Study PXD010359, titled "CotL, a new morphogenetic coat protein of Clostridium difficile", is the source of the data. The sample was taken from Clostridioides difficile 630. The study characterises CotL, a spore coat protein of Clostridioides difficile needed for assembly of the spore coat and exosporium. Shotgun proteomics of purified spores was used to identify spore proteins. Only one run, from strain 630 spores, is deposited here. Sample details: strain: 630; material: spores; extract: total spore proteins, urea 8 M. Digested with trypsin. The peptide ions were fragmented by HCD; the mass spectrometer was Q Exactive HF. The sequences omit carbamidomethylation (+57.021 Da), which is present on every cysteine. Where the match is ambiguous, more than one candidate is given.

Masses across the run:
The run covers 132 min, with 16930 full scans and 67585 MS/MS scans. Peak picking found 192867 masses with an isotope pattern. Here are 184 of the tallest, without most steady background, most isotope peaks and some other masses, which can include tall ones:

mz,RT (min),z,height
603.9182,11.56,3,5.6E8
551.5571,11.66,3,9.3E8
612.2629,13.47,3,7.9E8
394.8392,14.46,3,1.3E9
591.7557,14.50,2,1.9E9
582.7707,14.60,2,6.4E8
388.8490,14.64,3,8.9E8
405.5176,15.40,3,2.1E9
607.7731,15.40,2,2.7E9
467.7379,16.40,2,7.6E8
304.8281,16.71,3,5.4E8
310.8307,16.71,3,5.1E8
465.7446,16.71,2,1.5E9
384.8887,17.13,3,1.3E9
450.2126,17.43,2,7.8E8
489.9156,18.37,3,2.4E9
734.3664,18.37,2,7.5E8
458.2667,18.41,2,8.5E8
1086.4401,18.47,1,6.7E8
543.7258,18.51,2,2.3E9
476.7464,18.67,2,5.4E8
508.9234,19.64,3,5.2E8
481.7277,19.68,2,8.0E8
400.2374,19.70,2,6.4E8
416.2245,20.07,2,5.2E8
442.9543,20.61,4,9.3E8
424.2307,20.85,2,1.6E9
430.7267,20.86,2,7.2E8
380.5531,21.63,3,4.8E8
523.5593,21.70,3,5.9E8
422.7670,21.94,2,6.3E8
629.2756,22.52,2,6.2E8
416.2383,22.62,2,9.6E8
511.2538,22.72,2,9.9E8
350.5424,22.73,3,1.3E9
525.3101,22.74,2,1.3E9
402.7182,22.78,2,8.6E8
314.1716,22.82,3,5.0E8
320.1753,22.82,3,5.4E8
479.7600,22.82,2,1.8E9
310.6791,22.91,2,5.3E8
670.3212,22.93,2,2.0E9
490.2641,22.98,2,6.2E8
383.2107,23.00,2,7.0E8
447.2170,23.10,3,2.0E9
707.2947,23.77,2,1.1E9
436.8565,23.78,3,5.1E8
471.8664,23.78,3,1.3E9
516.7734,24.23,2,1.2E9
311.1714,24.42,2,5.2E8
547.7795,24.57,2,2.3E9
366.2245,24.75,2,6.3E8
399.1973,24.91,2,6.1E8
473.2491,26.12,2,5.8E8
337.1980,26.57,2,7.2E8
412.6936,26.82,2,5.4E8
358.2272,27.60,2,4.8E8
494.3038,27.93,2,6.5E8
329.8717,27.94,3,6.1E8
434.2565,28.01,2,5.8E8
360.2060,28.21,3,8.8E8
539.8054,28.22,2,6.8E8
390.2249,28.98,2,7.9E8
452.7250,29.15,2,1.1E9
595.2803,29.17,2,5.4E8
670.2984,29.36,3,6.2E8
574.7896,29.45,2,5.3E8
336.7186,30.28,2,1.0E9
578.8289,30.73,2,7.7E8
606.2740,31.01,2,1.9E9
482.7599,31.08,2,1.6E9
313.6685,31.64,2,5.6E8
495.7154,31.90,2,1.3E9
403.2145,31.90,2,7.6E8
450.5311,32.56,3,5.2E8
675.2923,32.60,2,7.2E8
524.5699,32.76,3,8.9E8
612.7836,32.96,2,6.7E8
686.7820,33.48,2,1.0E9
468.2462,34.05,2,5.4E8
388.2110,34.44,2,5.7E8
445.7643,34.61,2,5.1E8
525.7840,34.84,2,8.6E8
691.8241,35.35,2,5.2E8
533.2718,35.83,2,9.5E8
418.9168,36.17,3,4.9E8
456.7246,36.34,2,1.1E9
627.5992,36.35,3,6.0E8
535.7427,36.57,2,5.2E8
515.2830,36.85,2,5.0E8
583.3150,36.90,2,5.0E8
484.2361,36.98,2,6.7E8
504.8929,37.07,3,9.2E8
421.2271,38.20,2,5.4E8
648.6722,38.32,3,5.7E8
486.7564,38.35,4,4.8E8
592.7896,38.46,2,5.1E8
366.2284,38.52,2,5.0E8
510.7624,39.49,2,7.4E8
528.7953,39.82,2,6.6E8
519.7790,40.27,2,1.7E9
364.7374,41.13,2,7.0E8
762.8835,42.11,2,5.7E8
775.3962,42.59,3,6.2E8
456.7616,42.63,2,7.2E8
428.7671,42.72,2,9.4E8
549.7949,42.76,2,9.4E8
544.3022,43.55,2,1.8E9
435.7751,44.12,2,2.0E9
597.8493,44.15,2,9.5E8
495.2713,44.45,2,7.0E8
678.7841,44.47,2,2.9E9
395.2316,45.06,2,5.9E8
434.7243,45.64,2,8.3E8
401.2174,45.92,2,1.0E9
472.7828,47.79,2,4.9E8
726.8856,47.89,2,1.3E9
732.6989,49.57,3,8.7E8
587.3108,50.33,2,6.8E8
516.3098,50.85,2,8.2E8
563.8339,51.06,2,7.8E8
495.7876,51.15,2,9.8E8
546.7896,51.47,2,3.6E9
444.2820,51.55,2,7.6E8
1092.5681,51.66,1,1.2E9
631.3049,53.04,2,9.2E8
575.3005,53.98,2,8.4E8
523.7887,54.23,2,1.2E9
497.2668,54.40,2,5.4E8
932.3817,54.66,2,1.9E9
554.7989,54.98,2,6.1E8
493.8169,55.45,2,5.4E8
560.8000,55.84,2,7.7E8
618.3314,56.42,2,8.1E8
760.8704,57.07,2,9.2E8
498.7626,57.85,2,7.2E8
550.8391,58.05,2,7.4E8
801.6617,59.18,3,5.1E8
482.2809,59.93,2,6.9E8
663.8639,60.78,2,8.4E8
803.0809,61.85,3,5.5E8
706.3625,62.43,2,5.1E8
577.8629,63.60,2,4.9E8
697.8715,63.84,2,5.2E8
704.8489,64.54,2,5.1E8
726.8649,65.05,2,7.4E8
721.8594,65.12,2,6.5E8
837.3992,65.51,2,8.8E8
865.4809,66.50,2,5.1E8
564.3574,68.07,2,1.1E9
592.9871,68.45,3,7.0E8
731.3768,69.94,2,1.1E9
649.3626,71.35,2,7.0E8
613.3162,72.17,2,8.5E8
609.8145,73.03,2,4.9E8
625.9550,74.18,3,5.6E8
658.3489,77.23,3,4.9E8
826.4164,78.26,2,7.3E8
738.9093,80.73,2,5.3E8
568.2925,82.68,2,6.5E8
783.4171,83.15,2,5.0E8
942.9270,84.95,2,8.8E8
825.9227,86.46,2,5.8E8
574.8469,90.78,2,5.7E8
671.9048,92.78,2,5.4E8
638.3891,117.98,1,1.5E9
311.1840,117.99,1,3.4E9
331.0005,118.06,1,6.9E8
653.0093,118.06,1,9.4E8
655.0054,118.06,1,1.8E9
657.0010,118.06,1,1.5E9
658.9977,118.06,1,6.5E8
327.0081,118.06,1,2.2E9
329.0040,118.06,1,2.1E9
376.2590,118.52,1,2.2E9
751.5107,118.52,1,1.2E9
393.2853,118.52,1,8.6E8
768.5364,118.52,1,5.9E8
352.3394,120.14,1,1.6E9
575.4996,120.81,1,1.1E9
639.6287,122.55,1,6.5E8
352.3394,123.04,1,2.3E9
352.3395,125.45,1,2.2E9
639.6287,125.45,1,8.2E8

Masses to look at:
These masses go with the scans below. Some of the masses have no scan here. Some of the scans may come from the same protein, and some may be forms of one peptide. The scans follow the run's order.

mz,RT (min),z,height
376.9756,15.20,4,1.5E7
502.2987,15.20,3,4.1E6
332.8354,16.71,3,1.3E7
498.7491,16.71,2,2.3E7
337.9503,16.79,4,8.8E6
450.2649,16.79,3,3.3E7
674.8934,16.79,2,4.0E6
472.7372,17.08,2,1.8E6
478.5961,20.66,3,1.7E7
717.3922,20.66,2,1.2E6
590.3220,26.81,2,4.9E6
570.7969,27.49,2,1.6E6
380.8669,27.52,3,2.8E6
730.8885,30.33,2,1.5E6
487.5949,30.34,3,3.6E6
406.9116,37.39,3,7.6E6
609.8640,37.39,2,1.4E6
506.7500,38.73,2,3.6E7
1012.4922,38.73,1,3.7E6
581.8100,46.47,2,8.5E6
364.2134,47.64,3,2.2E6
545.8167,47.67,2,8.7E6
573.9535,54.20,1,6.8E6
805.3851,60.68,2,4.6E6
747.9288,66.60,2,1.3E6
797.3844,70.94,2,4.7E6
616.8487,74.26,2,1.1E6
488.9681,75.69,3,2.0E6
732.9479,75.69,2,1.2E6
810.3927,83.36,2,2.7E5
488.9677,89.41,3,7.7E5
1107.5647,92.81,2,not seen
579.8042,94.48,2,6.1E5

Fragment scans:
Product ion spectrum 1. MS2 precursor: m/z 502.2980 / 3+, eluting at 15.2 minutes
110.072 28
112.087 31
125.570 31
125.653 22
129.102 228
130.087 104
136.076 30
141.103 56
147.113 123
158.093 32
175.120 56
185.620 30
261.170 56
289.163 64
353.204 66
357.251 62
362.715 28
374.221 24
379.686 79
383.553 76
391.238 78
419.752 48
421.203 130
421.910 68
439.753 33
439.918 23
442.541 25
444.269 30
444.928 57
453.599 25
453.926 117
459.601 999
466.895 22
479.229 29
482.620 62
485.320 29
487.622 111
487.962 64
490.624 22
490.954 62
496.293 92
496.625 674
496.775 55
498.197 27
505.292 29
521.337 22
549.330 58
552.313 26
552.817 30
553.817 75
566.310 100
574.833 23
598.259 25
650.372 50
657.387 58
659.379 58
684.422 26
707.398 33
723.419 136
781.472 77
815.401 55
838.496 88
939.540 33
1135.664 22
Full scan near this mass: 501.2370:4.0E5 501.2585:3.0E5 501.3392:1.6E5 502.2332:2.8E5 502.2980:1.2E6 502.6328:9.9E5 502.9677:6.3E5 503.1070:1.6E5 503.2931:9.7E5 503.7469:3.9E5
Match: RGRPVTGPGNRPLK
Confidence: 0.99
Peak assignments:
112.09	imm R-NH3
129.10	y1-H2O
130.09	y1-NH3
147.11	y1
185.62	b3(2+)
353.20	b3-NH3
357.25	y3
362.72	b7(2+)
391.24	y7(2+)
419.75	y8(2+)
439.75	b9(2+)
496.29	prec-H2O(3+)
496.63	prec-NH3(3+)
496.78	b10(2+)
549.33	b5-NH3
566.31	b11-NH3(2+)
574.83	b11(2+)
650.37	b6-NH3
684.42	y6
707.40	b7-NH3
781.47	y7
838.50	y8
939.54	y9
1135.66	y11

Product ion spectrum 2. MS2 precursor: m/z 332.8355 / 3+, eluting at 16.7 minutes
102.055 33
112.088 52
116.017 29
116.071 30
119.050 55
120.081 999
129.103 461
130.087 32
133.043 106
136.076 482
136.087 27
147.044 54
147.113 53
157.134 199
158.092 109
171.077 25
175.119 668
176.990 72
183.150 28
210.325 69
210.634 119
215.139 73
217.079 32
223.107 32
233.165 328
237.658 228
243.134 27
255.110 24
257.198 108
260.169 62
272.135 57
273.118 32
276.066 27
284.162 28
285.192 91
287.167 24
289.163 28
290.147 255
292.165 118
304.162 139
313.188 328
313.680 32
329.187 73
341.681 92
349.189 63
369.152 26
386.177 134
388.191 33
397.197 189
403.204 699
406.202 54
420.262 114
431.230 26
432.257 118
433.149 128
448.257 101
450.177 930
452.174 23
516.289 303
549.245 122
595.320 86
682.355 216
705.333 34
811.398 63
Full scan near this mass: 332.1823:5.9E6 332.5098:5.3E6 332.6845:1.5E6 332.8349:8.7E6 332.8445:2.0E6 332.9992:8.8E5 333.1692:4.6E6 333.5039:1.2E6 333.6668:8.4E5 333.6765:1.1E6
Match: YKGVVCDR
Confidence: 0.98
Peak assignments:
112.09	imm R-NH3
133.04	imm C(cam)
136.08	imm Y
158.09	y1-NH3
175.12	y1
217.08	y3-NH3(2+)
272.14	y2-H2O
273.12	y2-NH3
285.19	internal-KGV
290.15	y2
292.17	b2
349.19	b3
420.26	a4
431.23	b4-NH3
433.15	y3-NH3
448.26	b4
450.18	y3
549.25	y4
705.33	y6

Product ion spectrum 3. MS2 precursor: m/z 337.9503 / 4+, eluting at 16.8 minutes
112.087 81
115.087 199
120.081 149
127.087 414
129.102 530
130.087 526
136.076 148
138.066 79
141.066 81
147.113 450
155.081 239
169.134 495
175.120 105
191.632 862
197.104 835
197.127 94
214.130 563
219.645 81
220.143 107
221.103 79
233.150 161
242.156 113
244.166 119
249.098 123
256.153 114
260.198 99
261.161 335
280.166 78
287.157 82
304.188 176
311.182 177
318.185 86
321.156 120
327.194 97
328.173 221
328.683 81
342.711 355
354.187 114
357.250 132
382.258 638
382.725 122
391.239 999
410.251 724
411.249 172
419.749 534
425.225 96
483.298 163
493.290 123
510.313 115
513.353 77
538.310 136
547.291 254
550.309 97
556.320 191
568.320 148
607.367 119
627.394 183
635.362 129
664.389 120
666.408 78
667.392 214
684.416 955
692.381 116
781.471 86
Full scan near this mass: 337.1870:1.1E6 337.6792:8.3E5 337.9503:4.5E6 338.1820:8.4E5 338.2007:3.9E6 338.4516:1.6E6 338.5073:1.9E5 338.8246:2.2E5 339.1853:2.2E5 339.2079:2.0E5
Against scan 1, this peptide measures about 156.10 Da lighter. Shared peaks include that scan's y1, y3, y6, y7, y7(2+) and y8(2+).
Match: GRPVTGPGNRPLK
Confidence: 0.99
Peak assignments:
112.09	imm R-NH3
127.09	internal-GP-CO
129.10	y1-H2O
130.09	y1-NH3
147.11	y1
155.08	internal-GP
169.13	internal-PV-CO
197.10	b2-NH3
197.13	internal-PV
214.13	b2
256.15	b5(2+)
260.20	y2
261.16	y7(3+)
280.17	y8(3+)
311.18	b3
328.17	internal-GNR
342.71	y6(2+)
357.25	y3
382.26	a4
382.73	y7-NH3(2+)
391.24	y7(2+)
410.25	b4
419.75	y8(2+)
425.23	internal-PGNR
493.29	b5-H2O
513.35	y4
550.31	b6-H2O
568.32	b6
627.39	y5
635.36	internal-PGNRPL
667.39	y6-NH3
684.42	y6
781.47	y7

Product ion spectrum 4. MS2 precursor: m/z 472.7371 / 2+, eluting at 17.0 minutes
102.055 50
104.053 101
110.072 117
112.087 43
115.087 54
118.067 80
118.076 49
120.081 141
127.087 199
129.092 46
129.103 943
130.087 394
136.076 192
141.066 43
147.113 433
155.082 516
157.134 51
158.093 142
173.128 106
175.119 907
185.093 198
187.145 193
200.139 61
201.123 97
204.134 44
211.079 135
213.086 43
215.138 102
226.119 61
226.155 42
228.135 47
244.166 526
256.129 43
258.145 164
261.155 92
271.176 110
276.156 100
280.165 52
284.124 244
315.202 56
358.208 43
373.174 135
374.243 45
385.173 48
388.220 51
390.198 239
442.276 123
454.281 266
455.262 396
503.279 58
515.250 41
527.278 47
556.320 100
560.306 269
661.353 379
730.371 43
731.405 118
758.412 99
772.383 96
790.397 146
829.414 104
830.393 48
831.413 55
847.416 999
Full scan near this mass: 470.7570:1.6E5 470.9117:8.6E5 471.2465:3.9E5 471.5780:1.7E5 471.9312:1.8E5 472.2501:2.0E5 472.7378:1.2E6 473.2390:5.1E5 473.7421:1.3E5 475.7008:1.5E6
Match: PGETGLNEK
Confidence: 0.99
Peak assignments:
102.06	imm E
127.09	a2
129.10	y1-H2O
130.09	y1-NH3
147.11	y1
155.08	b2
200.14	internal-LN-CO
228.14	internal-LN
256.13	a3
258.15	y2-H2O
276.16	y2
284.12	b3
373.17	y3-NH3
385.17	b4
390.20	y3
503.28	y4
560.31	y5
661.35	y6
772.38	y7-H2O
790.40	y7
829.41	y8-H2O
830.39	y8-NH3
847.42	y8

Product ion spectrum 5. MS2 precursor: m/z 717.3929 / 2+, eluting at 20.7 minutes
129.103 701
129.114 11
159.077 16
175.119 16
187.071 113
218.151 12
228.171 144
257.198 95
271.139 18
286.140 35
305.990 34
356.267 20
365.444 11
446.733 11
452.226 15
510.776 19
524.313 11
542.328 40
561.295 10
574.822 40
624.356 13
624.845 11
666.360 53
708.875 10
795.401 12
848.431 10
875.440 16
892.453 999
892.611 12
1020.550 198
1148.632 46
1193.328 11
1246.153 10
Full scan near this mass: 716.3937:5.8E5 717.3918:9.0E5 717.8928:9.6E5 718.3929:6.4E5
Match: GEVKKPETINYR
Confidence: 0.99
Peak assignments:
129.11	imm R
159.08	a2
175.12	y1
187.07	b2
228.17	internal-VK
257.20	internal-KK
286.14	b3
356.27	internal-VKK
446.73	y7(2+)
452.23	y3
510.78	y8(2+)
524.31	b5-H2O
542.33	b5
574.82	y9(2+)
624.36	y10(2+)
666.36	y5
708.88	prec-NH3(2+)
795.40	y6
892.45	y7
1020.55	y8
1148.63	y9

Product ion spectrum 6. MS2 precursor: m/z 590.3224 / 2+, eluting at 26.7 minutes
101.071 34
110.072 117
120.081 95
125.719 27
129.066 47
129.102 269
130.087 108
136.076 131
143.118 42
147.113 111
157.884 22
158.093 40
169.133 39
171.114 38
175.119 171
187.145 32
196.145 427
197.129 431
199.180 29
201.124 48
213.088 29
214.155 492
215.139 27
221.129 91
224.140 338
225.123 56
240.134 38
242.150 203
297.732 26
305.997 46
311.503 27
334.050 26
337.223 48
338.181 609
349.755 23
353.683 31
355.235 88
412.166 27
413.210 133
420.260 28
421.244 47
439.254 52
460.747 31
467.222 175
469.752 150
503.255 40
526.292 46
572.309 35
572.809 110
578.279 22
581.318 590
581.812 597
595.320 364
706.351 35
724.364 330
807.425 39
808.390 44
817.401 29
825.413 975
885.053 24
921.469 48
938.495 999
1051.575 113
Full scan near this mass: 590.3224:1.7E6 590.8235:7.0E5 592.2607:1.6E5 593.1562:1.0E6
Match: QLLTEKEYR
Confidence: 0.99
Peak assignments:
101.07	a1
136.08	imm Y
158.09	y1-NH3
175.12	y1
187.15	internal-LT-CO
197.13	internal-LT-H2O
214.16	a2
215.14	internal-LT
224.14	b2-H2O
225.12	b2-NH3
242.15	b2
337.22	b3-H2O
338.18	y2
353.68	y5-H2O(2+)
355.24	b3
413.21	y6(2+)
439.25	b4-NH3
460.75	y7-H2O(2+)
467.22	y3
469.75	y7(2+)
526.29	y8(2+)
581.32	prec-H2O(2+)
581.81	prec-NH3(2+)
595.32	y4
706.35	y5-H2O
724.36	y5
808.39	y6-NH3
825.41	y6
921.47	y7-NH3
938.50	y7
1051.58	y8

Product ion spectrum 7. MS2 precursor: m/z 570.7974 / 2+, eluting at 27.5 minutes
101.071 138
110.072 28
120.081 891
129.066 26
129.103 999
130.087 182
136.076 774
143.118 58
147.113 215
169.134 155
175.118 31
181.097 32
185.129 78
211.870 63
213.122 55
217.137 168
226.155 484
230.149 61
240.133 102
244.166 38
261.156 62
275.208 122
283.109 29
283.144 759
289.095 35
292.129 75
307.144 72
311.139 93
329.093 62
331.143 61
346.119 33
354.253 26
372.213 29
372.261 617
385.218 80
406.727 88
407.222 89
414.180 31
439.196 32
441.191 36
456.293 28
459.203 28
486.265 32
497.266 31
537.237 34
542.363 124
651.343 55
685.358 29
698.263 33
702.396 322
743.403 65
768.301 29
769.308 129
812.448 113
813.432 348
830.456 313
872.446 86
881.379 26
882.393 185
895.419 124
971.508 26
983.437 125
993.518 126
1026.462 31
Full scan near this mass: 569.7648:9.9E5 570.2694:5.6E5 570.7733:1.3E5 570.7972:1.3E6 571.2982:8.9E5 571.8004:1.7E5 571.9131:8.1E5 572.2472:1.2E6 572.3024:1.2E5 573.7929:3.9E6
Match: FYQCGLPKK
Confidence: 0.99
Peak assignments:
101.07	imm Q
120.08	imm F
129.10	y1-H2O
130.09	y1-NH3
136.08	imm Y
147.11	y1
226.16	internal-PK
275.21	y2
283.14	a2
289.10	internal-QC
292.13	internal-YQ
311.14	b2
331.14	internal-CGL
346.12	internal-QCG
354.25	y3-H2O
372.26	y3
407.22	y7-NH3(2+)
439.20	b3
459.20	internal-QCGL
497.27	y8(2+)
542.36	y5
702.40	y6
813.43	y7-NH3
830.46	y7
993.52	y8

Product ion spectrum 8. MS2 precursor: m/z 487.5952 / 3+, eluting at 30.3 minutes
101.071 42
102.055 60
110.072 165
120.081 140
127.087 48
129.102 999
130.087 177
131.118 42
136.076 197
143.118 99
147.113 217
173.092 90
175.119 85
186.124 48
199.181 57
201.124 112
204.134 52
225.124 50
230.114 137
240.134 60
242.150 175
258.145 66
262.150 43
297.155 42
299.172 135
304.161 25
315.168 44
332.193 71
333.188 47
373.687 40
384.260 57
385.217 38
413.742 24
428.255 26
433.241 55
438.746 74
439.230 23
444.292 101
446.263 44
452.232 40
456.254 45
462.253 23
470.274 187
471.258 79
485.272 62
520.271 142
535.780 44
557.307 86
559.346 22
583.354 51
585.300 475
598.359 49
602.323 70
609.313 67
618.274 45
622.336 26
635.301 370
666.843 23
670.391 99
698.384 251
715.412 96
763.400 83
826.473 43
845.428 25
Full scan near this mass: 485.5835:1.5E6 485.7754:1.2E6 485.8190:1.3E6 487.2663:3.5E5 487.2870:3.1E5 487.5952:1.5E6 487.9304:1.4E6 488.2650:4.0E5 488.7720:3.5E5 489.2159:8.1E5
Match: DLRAELKDSTGQK
Confidence: 0.99
Peak assignments:
101.07	imm Q
102.06	imm E
129.10	y1-H2O
130.09	y1-NH3
147.11	y1
201.12	a2
258.15	y2-NH3
315.17	y3-NH3
332.19	y3
373.69	y7-NH3(2+)
385.22	b3
413.74	b7(2+)
433.24	y4
438.75	y8(2+)
439.23	b4-NH3
456.25	b4
462.25	b8-H2O(2+)
470.27	internal-LRAE
471.26	b8(2+)
520.27	y5
557.31	a5
585.30	b5
618.27	y6-NH3
635.30	y6
670.39	a6
698.38	b6
763.40	y7
826.47	b7

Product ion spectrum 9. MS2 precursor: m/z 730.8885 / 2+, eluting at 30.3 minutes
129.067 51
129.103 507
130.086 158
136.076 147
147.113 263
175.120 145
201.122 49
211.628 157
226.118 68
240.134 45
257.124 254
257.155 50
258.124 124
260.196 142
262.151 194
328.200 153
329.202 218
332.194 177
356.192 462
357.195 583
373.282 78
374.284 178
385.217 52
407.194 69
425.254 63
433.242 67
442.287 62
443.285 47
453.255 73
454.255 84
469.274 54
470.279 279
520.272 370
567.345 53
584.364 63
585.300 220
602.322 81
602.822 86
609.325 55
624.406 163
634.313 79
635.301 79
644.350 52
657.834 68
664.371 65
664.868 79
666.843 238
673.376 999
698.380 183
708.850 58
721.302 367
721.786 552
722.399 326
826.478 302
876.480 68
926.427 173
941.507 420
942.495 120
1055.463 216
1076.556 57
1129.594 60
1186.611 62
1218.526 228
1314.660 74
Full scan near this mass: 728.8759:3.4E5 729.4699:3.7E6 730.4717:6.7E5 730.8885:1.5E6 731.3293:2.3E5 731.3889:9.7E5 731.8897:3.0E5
The same neutral mass as scan 8, in a different charge state and at about the same time. Shared peaks include that scan's b5, b6, b7, y1, y3, y4, y5 and y6.
Match: DLRAELKDSTGQK
Confidence: 0.99
Peak assignments:
129.10	y1-H2O
130.09	y1-NH3
147.11	y1
201.12	a2
332.19	y3
385.22	b3
433.24	y4
520.27	y5
585.30	b5
635.30	y6
657.83	b12(2+)
664.37	y12-H2O(2+)
664.87	y12-NH3(2+)
673.38	y12(2+)
698.38	b6
826.48	b7
876.48	y8
941.51	b8
1076.56	y10
1129.59	b10
1186.61	b11
1314.66	b12

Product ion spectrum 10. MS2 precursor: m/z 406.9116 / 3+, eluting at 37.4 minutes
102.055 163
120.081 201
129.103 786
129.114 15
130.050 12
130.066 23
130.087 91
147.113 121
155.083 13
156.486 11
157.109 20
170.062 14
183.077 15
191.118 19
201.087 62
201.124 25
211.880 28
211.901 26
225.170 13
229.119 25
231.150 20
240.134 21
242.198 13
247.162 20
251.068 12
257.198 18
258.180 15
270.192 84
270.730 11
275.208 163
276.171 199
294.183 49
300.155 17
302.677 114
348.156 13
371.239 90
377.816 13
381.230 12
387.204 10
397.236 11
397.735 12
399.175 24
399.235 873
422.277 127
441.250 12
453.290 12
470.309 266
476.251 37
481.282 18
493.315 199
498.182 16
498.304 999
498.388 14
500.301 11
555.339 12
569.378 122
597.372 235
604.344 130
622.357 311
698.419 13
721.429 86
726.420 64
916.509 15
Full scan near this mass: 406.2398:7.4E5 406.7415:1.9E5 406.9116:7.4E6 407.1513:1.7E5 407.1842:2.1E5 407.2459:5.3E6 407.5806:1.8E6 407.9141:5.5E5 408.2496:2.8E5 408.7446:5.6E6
Match: RLEVVEAFKK
Confidence: 0.99
Peak assignments:
102.06	imm E
120.08	imm F
129.10	y1-H2O
129.11	a1
130.09	y1-NH3
147.11	y1
183.08	internal-EA-H2O
191.12	b3-H2O(2+)
201.09	internal-EA
201.12	internal-EV-CO
229.12	internal-EV
242.20	a2
247.16	y4(2+)
257.20	y2-H2O
258.18	y2-NH3
270.19	b2
275.21	y2
276.17	internal-FK
300.16	internal-VEA
302.68	y5-H2O(2+)
348.16	internal-EAF
371.24	a3
399.24	b3
422.28	y3
470.31	a4
476.25	internal-EAFK
481.28	b4-NH3
493.32	y4
498.30	b4
569.38	a5
597.37	b5
604.34	y5-H2O
622.36	y5
698.42	a6
721.43	y6
726.42	b6

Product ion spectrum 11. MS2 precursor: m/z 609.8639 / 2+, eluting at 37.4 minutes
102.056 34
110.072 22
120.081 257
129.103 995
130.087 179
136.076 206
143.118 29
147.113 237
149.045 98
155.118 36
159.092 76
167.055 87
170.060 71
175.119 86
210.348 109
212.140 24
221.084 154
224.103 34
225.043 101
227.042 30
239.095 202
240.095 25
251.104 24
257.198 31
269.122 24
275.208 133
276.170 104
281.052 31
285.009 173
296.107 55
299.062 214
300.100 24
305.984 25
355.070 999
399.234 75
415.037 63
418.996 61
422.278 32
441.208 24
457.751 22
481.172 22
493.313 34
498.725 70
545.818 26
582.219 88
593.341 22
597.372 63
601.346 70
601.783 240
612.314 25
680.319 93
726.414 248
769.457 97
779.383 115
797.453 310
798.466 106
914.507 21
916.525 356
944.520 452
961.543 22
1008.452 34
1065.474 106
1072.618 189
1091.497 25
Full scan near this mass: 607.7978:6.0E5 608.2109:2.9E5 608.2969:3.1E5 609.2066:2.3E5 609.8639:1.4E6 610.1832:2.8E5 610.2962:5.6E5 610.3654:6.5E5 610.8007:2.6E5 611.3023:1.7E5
The same neutral mass as scan 10, at another charge and at about the same time. Shared peaks include that scan's b3, b5, b6, y1, y2, y3 and y4.
Match: RLEVVEAFKK
Confidence: 0.99
Peak assignments:
102.06	imm E
120.08	imm F
129.10	y1-H2O
130.09	y1-NH3
147.11	y1
257.20	y2-H2O
275.21	y2
399.23	b3
422.28	y3
493.31	y4
597.37	b5
601.35	prec-NH3(2+)
726.41	b6
769.46	a7
797.45	b7
916.53	a8
944.52	b8
1072.62	b9

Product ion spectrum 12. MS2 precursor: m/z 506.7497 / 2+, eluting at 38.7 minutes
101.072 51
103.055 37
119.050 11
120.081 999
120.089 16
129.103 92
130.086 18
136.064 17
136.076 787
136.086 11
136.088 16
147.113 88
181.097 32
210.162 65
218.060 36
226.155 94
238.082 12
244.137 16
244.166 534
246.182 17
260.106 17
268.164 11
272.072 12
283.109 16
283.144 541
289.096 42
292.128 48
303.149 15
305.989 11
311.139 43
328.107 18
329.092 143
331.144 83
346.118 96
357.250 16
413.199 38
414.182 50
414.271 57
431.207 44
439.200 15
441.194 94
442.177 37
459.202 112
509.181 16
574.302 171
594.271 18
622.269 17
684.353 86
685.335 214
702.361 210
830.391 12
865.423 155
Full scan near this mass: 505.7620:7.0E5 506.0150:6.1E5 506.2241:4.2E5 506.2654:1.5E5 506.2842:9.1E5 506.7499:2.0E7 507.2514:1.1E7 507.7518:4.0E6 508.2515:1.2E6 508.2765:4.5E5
Against scan 7, this peptide measures about 128.10 Da lighter. Recurring here: that scan's b2, b3 and y1. Shifted by that mass: that scan's y3 to 244.17 (y2 here), y5 to 414.27 (y4 here), y6 to 574.30 (y5 here), y7 to 702.36 (y6 here), y8 to 865.42 (y7 here).
Match: FYQCGLPK
Confidence: 0.99
Peak assignments:
101.07	imm Q
120.08	imm F
129.10	y1-H2O
130.09	y1-NH3
136.08	imm Y
147.11	y1
218.06	internal-CG
226.16	y2-H2O
244.17	y2
268.16	internal-GLP
283.14	a2
289.10	internal-QC
292.13	internal-YQ
311.14	b2
331.14	internal-CGL
346.12	internal-QCG
357.25	y3
414.27	y4
439.20	b3
459.20	internal-QCGL
509.18	internal-YQCG
574.30	y5
685.34	y6-NH3
702.36	y6
865.42	y7

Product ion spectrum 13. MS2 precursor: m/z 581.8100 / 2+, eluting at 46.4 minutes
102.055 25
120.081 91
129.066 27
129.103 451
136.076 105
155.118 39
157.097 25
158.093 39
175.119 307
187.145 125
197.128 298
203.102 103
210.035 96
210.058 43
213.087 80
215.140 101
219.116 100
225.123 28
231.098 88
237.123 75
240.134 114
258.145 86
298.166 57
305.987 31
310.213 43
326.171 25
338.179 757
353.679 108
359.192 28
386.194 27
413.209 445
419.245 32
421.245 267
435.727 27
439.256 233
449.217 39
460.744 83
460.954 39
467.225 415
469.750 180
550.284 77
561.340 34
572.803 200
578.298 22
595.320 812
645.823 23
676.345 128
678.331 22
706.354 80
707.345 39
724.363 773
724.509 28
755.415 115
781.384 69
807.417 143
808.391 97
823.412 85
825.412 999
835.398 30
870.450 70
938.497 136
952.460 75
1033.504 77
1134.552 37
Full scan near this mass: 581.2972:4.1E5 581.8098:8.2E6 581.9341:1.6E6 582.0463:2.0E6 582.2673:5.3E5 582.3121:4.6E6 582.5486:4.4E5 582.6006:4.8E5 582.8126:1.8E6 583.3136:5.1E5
Relative to scan 6, this peptide measures about 17.02 Da lighter. Shared peaks include that scan's y2, y3, y4, y5, y6, y6(2+), y7 and y7(2+). Moved by the same mass: that scan's b2 to 225.12.
Match: [Gln->pyro-Glu]-QLLTEKEYR
Confidence: 0.99
Peak assignments:
102.06	imm E
136.08	imm Y
158.09	y1-NH3
175.12	y1
187.15	internal-LT-CO
197.13	a2
203.10	internal-TE-CO
213.09	internal-TE-H2O
215.14	internal-LT
225.12	b2
231.10	internal-TE
240.13	internal-EK-H2O
258.15	internal-EK
298.17	y4(2+)
310.21	a3
338.18	y2
353.68	y5-H2O(2+)
359.19	internal-TEK
413.21	y6(2+)
421.25	b4-H2O
439.26	b4
449.22	y3-H2O
460.74	y7-H2O(2+)
467.23	y3
469.75	y7(2+)
550.28	b5-H2O
572.80	prec-H2O(2+)
578.30	y4-NH3
595.32	y4
706.35	y5-H2O
724.36	y5
807.42	b7-H2O
808.39	y6-NH3
825.41	y6
938.50	y7

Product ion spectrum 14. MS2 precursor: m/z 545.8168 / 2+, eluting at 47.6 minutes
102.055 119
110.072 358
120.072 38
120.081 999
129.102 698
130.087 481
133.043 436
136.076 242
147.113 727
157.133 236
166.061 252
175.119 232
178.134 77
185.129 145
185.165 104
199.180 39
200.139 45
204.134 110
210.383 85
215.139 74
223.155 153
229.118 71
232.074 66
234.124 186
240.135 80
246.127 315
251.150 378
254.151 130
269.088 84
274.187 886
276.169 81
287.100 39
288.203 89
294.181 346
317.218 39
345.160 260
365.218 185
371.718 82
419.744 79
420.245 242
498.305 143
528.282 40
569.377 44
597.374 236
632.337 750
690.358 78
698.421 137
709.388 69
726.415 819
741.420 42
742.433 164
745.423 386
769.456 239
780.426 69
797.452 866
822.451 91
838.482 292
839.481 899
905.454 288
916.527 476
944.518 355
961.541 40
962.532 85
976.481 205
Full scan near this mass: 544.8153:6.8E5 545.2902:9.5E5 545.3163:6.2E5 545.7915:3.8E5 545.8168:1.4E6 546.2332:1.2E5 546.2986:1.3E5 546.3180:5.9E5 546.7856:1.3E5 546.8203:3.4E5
Compared with scan 10, this peptide measures about 128.09 Da lighter. The peaks in common include scan 10's b4, b5, b6 and y1. Moved by the same mass: that scan's y3 to 294.18 (y2 here), y4 to 365.22 (y3 here).
Match: RLEVVEAFK
Confidence: 0.99
Peak assignments:
102.06	imm E
120.08	imm F
129.10	y1-H2O
130.09	y1-NH3
147.11	y1
276.17	y2-H2O
294.18	y2
365.22	y3
498.31	b4
569.38	a5
597.37	b5
698.42	a6
709.39	b6-NH3
726.42	b6
769.46	a7
780.43	b7-NH3
797.45	b7
916.53	a8
944.52	b8
Likely also present: IACLSGVDVR [z=2] - y1 175.12, b2 185.13, y2 274.19, b3 345.16, y6 632.34, y7 745.42, y8 905.45

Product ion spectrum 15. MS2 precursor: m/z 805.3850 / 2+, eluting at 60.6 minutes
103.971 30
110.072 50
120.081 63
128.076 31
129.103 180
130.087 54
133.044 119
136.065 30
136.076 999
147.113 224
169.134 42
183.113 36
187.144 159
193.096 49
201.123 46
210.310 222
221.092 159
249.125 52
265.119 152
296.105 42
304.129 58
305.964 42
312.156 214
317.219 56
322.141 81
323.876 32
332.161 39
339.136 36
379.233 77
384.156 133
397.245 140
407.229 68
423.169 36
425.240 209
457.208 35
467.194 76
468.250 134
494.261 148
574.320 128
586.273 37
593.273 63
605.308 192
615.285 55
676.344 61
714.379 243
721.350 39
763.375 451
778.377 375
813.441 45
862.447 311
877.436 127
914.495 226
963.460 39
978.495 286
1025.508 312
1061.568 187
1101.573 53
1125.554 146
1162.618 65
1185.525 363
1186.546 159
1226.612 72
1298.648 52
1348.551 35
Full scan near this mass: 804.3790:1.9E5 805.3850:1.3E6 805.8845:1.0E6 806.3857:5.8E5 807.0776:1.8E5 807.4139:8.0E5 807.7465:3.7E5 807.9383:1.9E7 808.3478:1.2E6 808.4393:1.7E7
Match: YGYTFTVGM[Oxidation]GAEAVK
Confidence: 0.99
Peak assignments:
120.08	imm F
129.10	y1-H2O
130.09	y1-NH3
136.08	imm Y
147.11	y1
193.10	a2
221.09	b2
304.13	internal-GYT-H2O
317.22	y3
322.14	internal-GYT
384.16	b3
467.19	b4-H2O
574.32	y6
714.38	y8-CH4SO
721.35	y7
778.38	y8
914.50	y10-CH4SO
978.50	y10
1061.57	y11-CH4SO
1125.55	y11
1162.62	y12-CH4SO
1226.61	y12

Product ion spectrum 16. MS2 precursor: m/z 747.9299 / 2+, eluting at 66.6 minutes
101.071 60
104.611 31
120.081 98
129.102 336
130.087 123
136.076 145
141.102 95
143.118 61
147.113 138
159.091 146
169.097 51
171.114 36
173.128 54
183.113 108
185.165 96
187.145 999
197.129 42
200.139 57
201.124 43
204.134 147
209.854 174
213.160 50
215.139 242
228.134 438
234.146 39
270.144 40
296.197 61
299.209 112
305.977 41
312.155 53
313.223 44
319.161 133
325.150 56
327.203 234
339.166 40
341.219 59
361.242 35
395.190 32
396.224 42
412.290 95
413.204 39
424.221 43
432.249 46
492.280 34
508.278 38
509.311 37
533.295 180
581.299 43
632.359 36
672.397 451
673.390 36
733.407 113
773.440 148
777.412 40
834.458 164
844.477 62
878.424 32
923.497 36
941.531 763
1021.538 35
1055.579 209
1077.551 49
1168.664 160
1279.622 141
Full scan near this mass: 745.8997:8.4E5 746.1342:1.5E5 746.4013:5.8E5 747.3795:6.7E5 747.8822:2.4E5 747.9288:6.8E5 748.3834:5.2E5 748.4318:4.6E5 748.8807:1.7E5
Match: AGVVLNPATPVDTIK
Confidence: 0.99
Peak assignments:
101.07	a2
129.10	y1-H2O
130.09	y1-NH3
147.11	y1
200.14	a3
228.13	b3
270.14	internal-PAT
299.21	a4
312.16	internal-PVD
327.20	b4
361.24	y3
396.22	internal-LNPA
413.20	internal-TPVD
672.40	y6
773.44	y7
844.48	y8
941.53	y9
1055.58	y10
1168.66	y11

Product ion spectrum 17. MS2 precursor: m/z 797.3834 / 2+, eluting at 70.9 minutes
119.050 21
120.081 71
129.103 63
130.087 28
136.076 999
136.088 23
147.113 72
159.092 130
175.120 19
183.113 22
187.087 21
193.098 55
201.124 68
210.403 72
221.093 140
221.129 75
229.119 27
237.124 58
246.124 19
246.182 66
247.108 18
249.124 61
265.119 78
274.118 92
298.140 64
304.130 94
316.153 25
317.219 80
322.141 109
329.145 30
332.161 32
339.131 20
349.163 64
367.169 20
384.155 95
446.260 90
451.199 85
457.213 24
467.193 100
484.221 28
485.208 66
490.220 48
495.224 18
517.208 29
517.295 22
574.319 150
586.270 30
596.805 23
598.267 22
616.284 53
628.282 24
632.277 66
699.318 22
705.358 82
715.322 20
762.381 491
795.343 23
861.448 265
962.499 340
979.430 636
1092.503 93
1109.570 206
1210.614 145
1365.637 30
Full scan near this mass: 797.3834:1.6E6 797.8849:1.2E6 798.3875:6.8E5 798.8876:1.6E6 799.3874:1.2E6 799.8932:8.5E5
Against scan 15, this peptide measures about 16.00 Da lighter. Shared peaks include that scan's b2, b3, y1, y3 and y6. Shifted by that mass: scan 15's y7 to 705.36, y8 to 762.38, y10 to 962.50, y11 to 1109.57, y12 to 1210.61.
Match: YGYTFTVGMGAEAVK
Confidence: 0.99
Peak assignments:
120.08	imm F
129.10	y1-H2O
130.09	y1-NH3
136.08	imm Y
147.11	y1
183.11	internal-TV-H2O
193.10	a2
201.12	internal-TV
221.09	b2
221.13	internal-TF-CO
237.12	internal-YT-CO
246.18	y2
247.11	internal-YT-H2O
249.12	internal-TF
265.12	internal-YT
304.13	internal-GYT-H2O
317.22	y3
322.14	internal-GYT
329.15	internal-GAEA
384.16	b3
446.26	y4
467.19	b4-H2O
485.21	b4
517.30	y5
574.32	y6
596.81	y12-H2O(2+)
632.28	b5
705.36	y7
762.38	y8
861.45	y9
962.50	y10
1109.57	y11
1210.61	y12

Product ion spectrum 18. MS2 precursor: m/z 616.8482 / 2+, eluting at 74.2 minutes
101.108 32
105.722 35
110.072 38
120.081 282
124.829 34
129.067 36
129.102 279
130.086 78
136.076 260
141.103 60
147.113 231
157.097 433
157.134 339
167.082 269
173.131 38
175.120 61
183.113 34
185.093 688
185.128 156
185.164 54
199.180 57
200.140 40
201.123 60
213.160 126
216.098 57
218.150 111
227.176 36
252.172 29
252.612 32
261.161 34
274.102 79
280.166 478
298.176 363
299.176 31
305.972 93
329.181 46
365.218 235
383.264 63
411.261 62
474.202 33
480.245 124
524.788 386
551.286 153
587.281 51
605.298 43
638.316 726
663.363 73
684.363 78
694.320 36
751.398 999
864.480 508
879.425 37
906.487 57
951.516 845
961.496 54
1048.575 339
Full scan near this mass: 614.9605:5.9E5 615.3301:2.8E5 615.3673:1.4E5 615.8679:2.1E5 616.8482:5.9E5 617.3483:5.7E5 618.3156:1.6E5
Match: LAPSILSADFAK
Confidence: 0.99
Peak assignments:
101.11	imm K
120.08	imm F
129.10	y1-H2O
130.09	y1-NH3
147.11	y1
157.10	internal-PS-CO
157.13	a2
167.08	internal-PS-H2O
185.09	internal-PS
185.13	b2
199.18	internal-IL-CO
200.14	y2-H2O
201.12	y2-NH3
218.15	y2
227.18	internal-IL
274.10	internal-SAD
280.17	internal-PSI-H2O
298.18	internal-PSI
365.22	y3
411.26	internal-PSIL
480.25	y4
524.79	y10(2+)
551.29	y5
638.32	y6
751.40	y7
864.48	y8
951.52	y9
1048.58	y10

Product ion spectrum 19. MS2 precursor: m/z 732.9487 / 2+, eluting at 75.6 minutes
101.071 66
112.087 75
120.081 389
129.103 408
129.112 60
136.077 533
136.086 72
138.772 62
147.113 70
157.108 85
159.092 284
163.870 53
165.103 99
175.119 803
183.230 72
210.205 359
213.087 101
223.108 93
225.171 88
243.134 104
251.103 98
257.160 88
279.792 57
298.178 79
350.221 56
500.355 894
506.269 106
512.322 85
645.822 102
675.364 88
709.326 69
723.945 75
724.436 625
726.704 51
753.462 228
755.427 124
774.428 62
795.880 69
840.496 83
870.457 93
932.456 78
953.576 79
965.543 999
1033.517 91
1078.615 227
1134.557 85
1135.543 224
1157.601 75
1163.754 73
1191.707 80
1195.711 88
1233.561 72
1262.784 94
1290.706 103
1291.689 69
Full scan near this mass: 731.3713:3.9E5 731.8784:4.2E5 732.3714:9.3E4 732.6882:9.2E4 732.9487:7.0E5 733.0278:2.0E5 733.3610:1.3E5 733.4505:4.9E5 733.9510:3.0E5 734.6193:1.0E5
Match: RLLELGAPDIIVR
Confidence: 0.99
Peak assignments:
112.09	imm R-NH3
129.11	a1
157.11	y1-H2O
175.12	y1
213.09	internal-PD
243.13	internal-LE
257.16	y2-NH3
500.36	y4
512.32	b4
723.95	prec-H2O(2+)
724.44	prec-NH3(2+)
753.46	b7
840.50	y8
953.58	y9
965.54	b9
1078.62	b10
1191.71	b11
1195.71	y11

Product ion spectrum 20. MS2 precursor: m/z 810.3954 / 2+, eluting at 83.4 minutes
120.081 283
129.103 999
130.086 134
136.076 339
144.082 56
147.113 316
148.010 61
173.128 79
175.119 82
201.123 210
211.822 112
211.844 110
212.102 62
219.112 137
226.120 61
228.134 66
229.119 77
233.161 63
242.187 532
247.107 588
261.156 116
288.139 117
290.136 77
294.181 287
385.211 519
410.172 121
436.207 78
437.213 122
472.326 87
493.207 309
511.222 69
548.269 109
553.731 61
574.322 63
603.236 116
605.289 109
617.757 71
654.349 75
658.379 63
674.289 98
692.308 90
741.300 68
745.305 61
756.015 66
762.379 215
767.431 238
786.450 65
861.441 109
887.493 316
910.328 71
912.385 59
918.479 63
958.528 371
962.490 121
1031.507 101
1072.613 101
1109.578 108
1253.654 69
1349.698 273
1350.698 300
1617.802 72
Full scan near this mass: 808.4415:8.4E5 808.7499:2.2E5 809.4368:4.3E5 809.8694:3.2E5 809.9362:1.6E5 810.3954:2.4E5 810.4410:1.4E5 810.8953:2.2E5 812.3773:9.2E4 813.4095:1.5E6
Against scan 17, the neutral mass is about 26.02 Da heavier. Recurring here: scan 17's y1, y6, y8, y9, y10 and y11. Moved by the same mass: that scan's b3 to 410.17, b4 to 511.22.
Match: [Delta:H(2)C(2)]-YGYTFTVGMGAEAVK
Confidence: 0.85
Peak assignments:
120.08	imm F
129.10	y1-H2O
130.09	y1-NH3
136.08	imm Y
147.11	y1
219.11	a2
247.11	b2
288.14	internal-VGM
410.17	b3
493.21	b4-H2O
511.22	b4
574.32	y6
762.38	y8
861.44	y9
962.49	y10
1109.58	y11

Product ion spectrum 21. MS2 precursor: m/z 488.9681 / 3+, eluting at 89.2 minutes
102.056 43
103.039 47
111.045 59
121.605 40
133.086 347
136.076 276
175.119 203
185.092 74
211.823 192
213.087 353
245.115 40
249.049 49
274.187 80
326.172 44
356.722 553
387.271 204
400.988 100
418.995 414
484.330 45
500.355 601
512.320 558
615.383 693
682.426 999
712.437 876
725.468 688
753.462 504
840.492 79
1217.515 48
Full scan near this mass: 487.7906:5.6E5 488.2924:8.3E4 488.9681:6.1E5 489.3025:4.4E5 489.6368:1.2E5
Same neutral mass as scan 19, in a different charge state, but 14 min later. Recurring here: that scan's b4, b7, y1, y4 and y8.
Match: RLLELGAPDIIVR
Confidence: 0.99
Peak assignments:
102.06	imm E
175.12	y1
185.09	internal-PD-CO
213.09	internal-PD
274.19	y2
326.17	internal-PDI
356.72	y6(2+)
387.27	y3
500.36	y4
512.32	b4
615.38	y5
682.43	b6
712.44	y6
725.47	a7
753.46	b7
840.49	y8

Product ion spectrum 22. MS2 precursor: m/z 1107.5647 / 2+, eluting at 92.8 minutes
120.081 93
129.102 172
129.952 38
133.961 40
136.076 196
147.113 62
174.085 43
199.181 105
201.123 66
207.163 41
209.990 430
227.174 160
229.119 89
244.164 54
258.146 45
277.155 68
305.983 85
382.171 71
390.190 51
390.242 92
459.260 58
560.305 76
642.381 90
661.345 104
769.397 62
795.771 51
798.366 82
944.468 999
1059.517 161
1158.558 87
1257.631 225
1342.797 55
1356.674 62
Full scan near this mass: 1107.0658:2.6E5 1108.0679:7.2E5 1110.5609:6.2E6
Compared with scan 4, this peptide measures about 1269.66 Da heavier. Shared peaks include scan 4's y1, y5 and y6.
Match: ILYFASYVVVDPGETGLNEK
Confidence: 0.90
Peak assignments:
120.08	imm F
129.10	y1-H2O
136.08	imm Y
147.11	y1
199.18	a2
227.17	b2
258.15	y2-H2O
277.16	internal-LY
390.24	b3
560.31	y5
661.35	y6
944.47	y9
1158.56	y11
1257.63	y12
1356.67	y13

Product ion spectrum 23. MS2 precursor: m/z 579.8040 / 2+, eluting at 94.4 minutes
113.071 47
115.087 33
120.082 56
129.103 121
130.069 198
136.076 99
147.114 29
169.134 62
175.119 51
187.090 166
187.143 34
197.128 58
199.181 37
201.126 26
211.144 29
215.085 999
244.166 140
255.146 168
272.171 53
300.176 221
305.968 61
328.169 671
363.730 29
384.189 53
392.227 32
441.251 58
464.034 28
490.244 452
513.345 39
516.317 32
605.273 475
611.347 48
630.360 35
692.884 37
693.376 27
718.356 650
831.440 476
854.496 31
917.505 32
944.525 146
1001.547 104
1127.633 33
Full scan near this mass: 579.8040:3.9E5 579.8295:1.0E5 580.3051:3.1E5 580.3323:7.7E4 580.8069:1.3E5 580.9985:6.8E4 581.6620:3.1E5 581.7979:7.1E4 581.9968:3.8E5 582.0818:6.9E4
Match: [Delta:H(2)C(2)]-MGLLLDMSPR
Confidence: 0.90
Peak assignments:
130.07	a1
175.12	y1
187.09	a2
215.09	b2
255.15	y2-NH3
272.17	y2
300.18	a3
328.17	b3
441.25	b4
490.24	y4
605.27	y5
718.36	y6
831.44	y7
944.53	y8
1001.55	y9

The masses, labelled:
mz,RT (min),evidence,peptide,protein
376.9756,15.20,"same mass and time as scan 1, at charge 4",RGRPVTGPGNRPLK,rpoC
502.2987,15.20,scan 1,RGRPVTGPGNRPLK,rpoC
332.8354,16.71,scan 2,YKGVVCDR,rpoC
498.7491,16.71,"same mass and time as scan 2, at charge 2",YKGVVCDR,rpoC
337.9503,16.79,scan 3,GRPVTGPGNRPLK,rpoC
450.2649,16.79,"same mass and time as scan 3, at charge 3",GRPVTGPGNRPLK,rpoC
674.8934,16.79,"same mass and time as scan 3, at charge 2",GRPVTGPGNRPLK,rpoC
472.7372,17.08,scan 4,PGETGLNEK,rpoC
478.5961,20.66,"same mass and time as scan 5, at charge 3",GEVKKPETINYR,rpoC
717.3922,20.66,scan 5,GEVKKPETINYR,rpoC
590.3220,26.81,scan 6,QLLTEKEYR,rpoC
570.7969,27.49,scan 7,FYQCGLPKK,rpoC
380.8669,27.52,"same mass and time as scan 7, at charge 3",FYQCGLPKK,rpoC
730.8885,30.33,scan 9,DLRAELKDSTGQK,rpoC
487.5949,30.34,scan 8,DLRAELKDSTGQK,rpoC
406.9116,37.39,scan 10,RLEVVEAFKK,rpoC
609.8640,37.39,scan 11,RLEVVEAFKK,rpoC
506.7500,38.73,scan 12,FYQCGLPK,rpoC
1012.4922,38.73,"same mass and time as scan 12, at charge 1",FYQCGLPK,rpoC
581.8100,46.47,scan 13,[Gln->pyro-Glu]-QLLTEKEYR,rpoC
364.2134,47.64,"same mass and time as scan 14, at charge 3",RLEVVEAFK,rpoC
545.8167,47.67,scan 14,RLEVVEAFK,rpoC
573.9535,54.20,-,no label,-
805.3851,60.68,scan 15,YGYTFTVGM[Oxidation]GAEAVK,rpoC
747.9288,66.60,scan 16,AGVVLNPATPVDTIK,rpe1
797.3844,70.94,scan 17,YGYTFTVGMGAEAVK,rpoC
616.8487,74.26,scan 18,LAPSILSADFAK,rpe1
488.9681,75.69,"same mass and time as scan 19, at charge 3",RLLELGAPDIIVR,rpoC
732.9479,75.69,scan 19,RLLELGAPDIIVR,rpoC
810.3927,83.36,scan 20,[Delta:H(2)C(2)]-YGYTFTVGMGAEAVK,rpoC
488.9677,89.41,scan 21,RLLELGAPDIIVR,rpoC
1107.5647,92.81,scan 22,ILYFASYVVVDPGETGLNEK,rpoC
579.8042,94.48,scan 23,[Delta:H(2)C(2)]-MGLLLDMSPR,rpoC

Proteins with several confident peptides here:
- Scans 1, 2, 3, 4, 5, 6, 7, 8, 9, 10, 11, 12, 13, 14, 15, 17, 19, 20, 21, 22 and 23: 15 peptides of DNA-directed RNA polymerase subunit beta' (rpoC, Q18CF3). These scans cover residues 26-37, 70-77, 114-123, 128-156, 162-176, 190-202, 209-218, 270-282, 301-314 and 352-360 of its 1161 residues.
- Scans 16 and 18: 2 peptides of Ribulose-phosphate 3-epimerase (rpe1, Q182R3). These scans cover residues 4-15 and 111-125 of its 223 residues.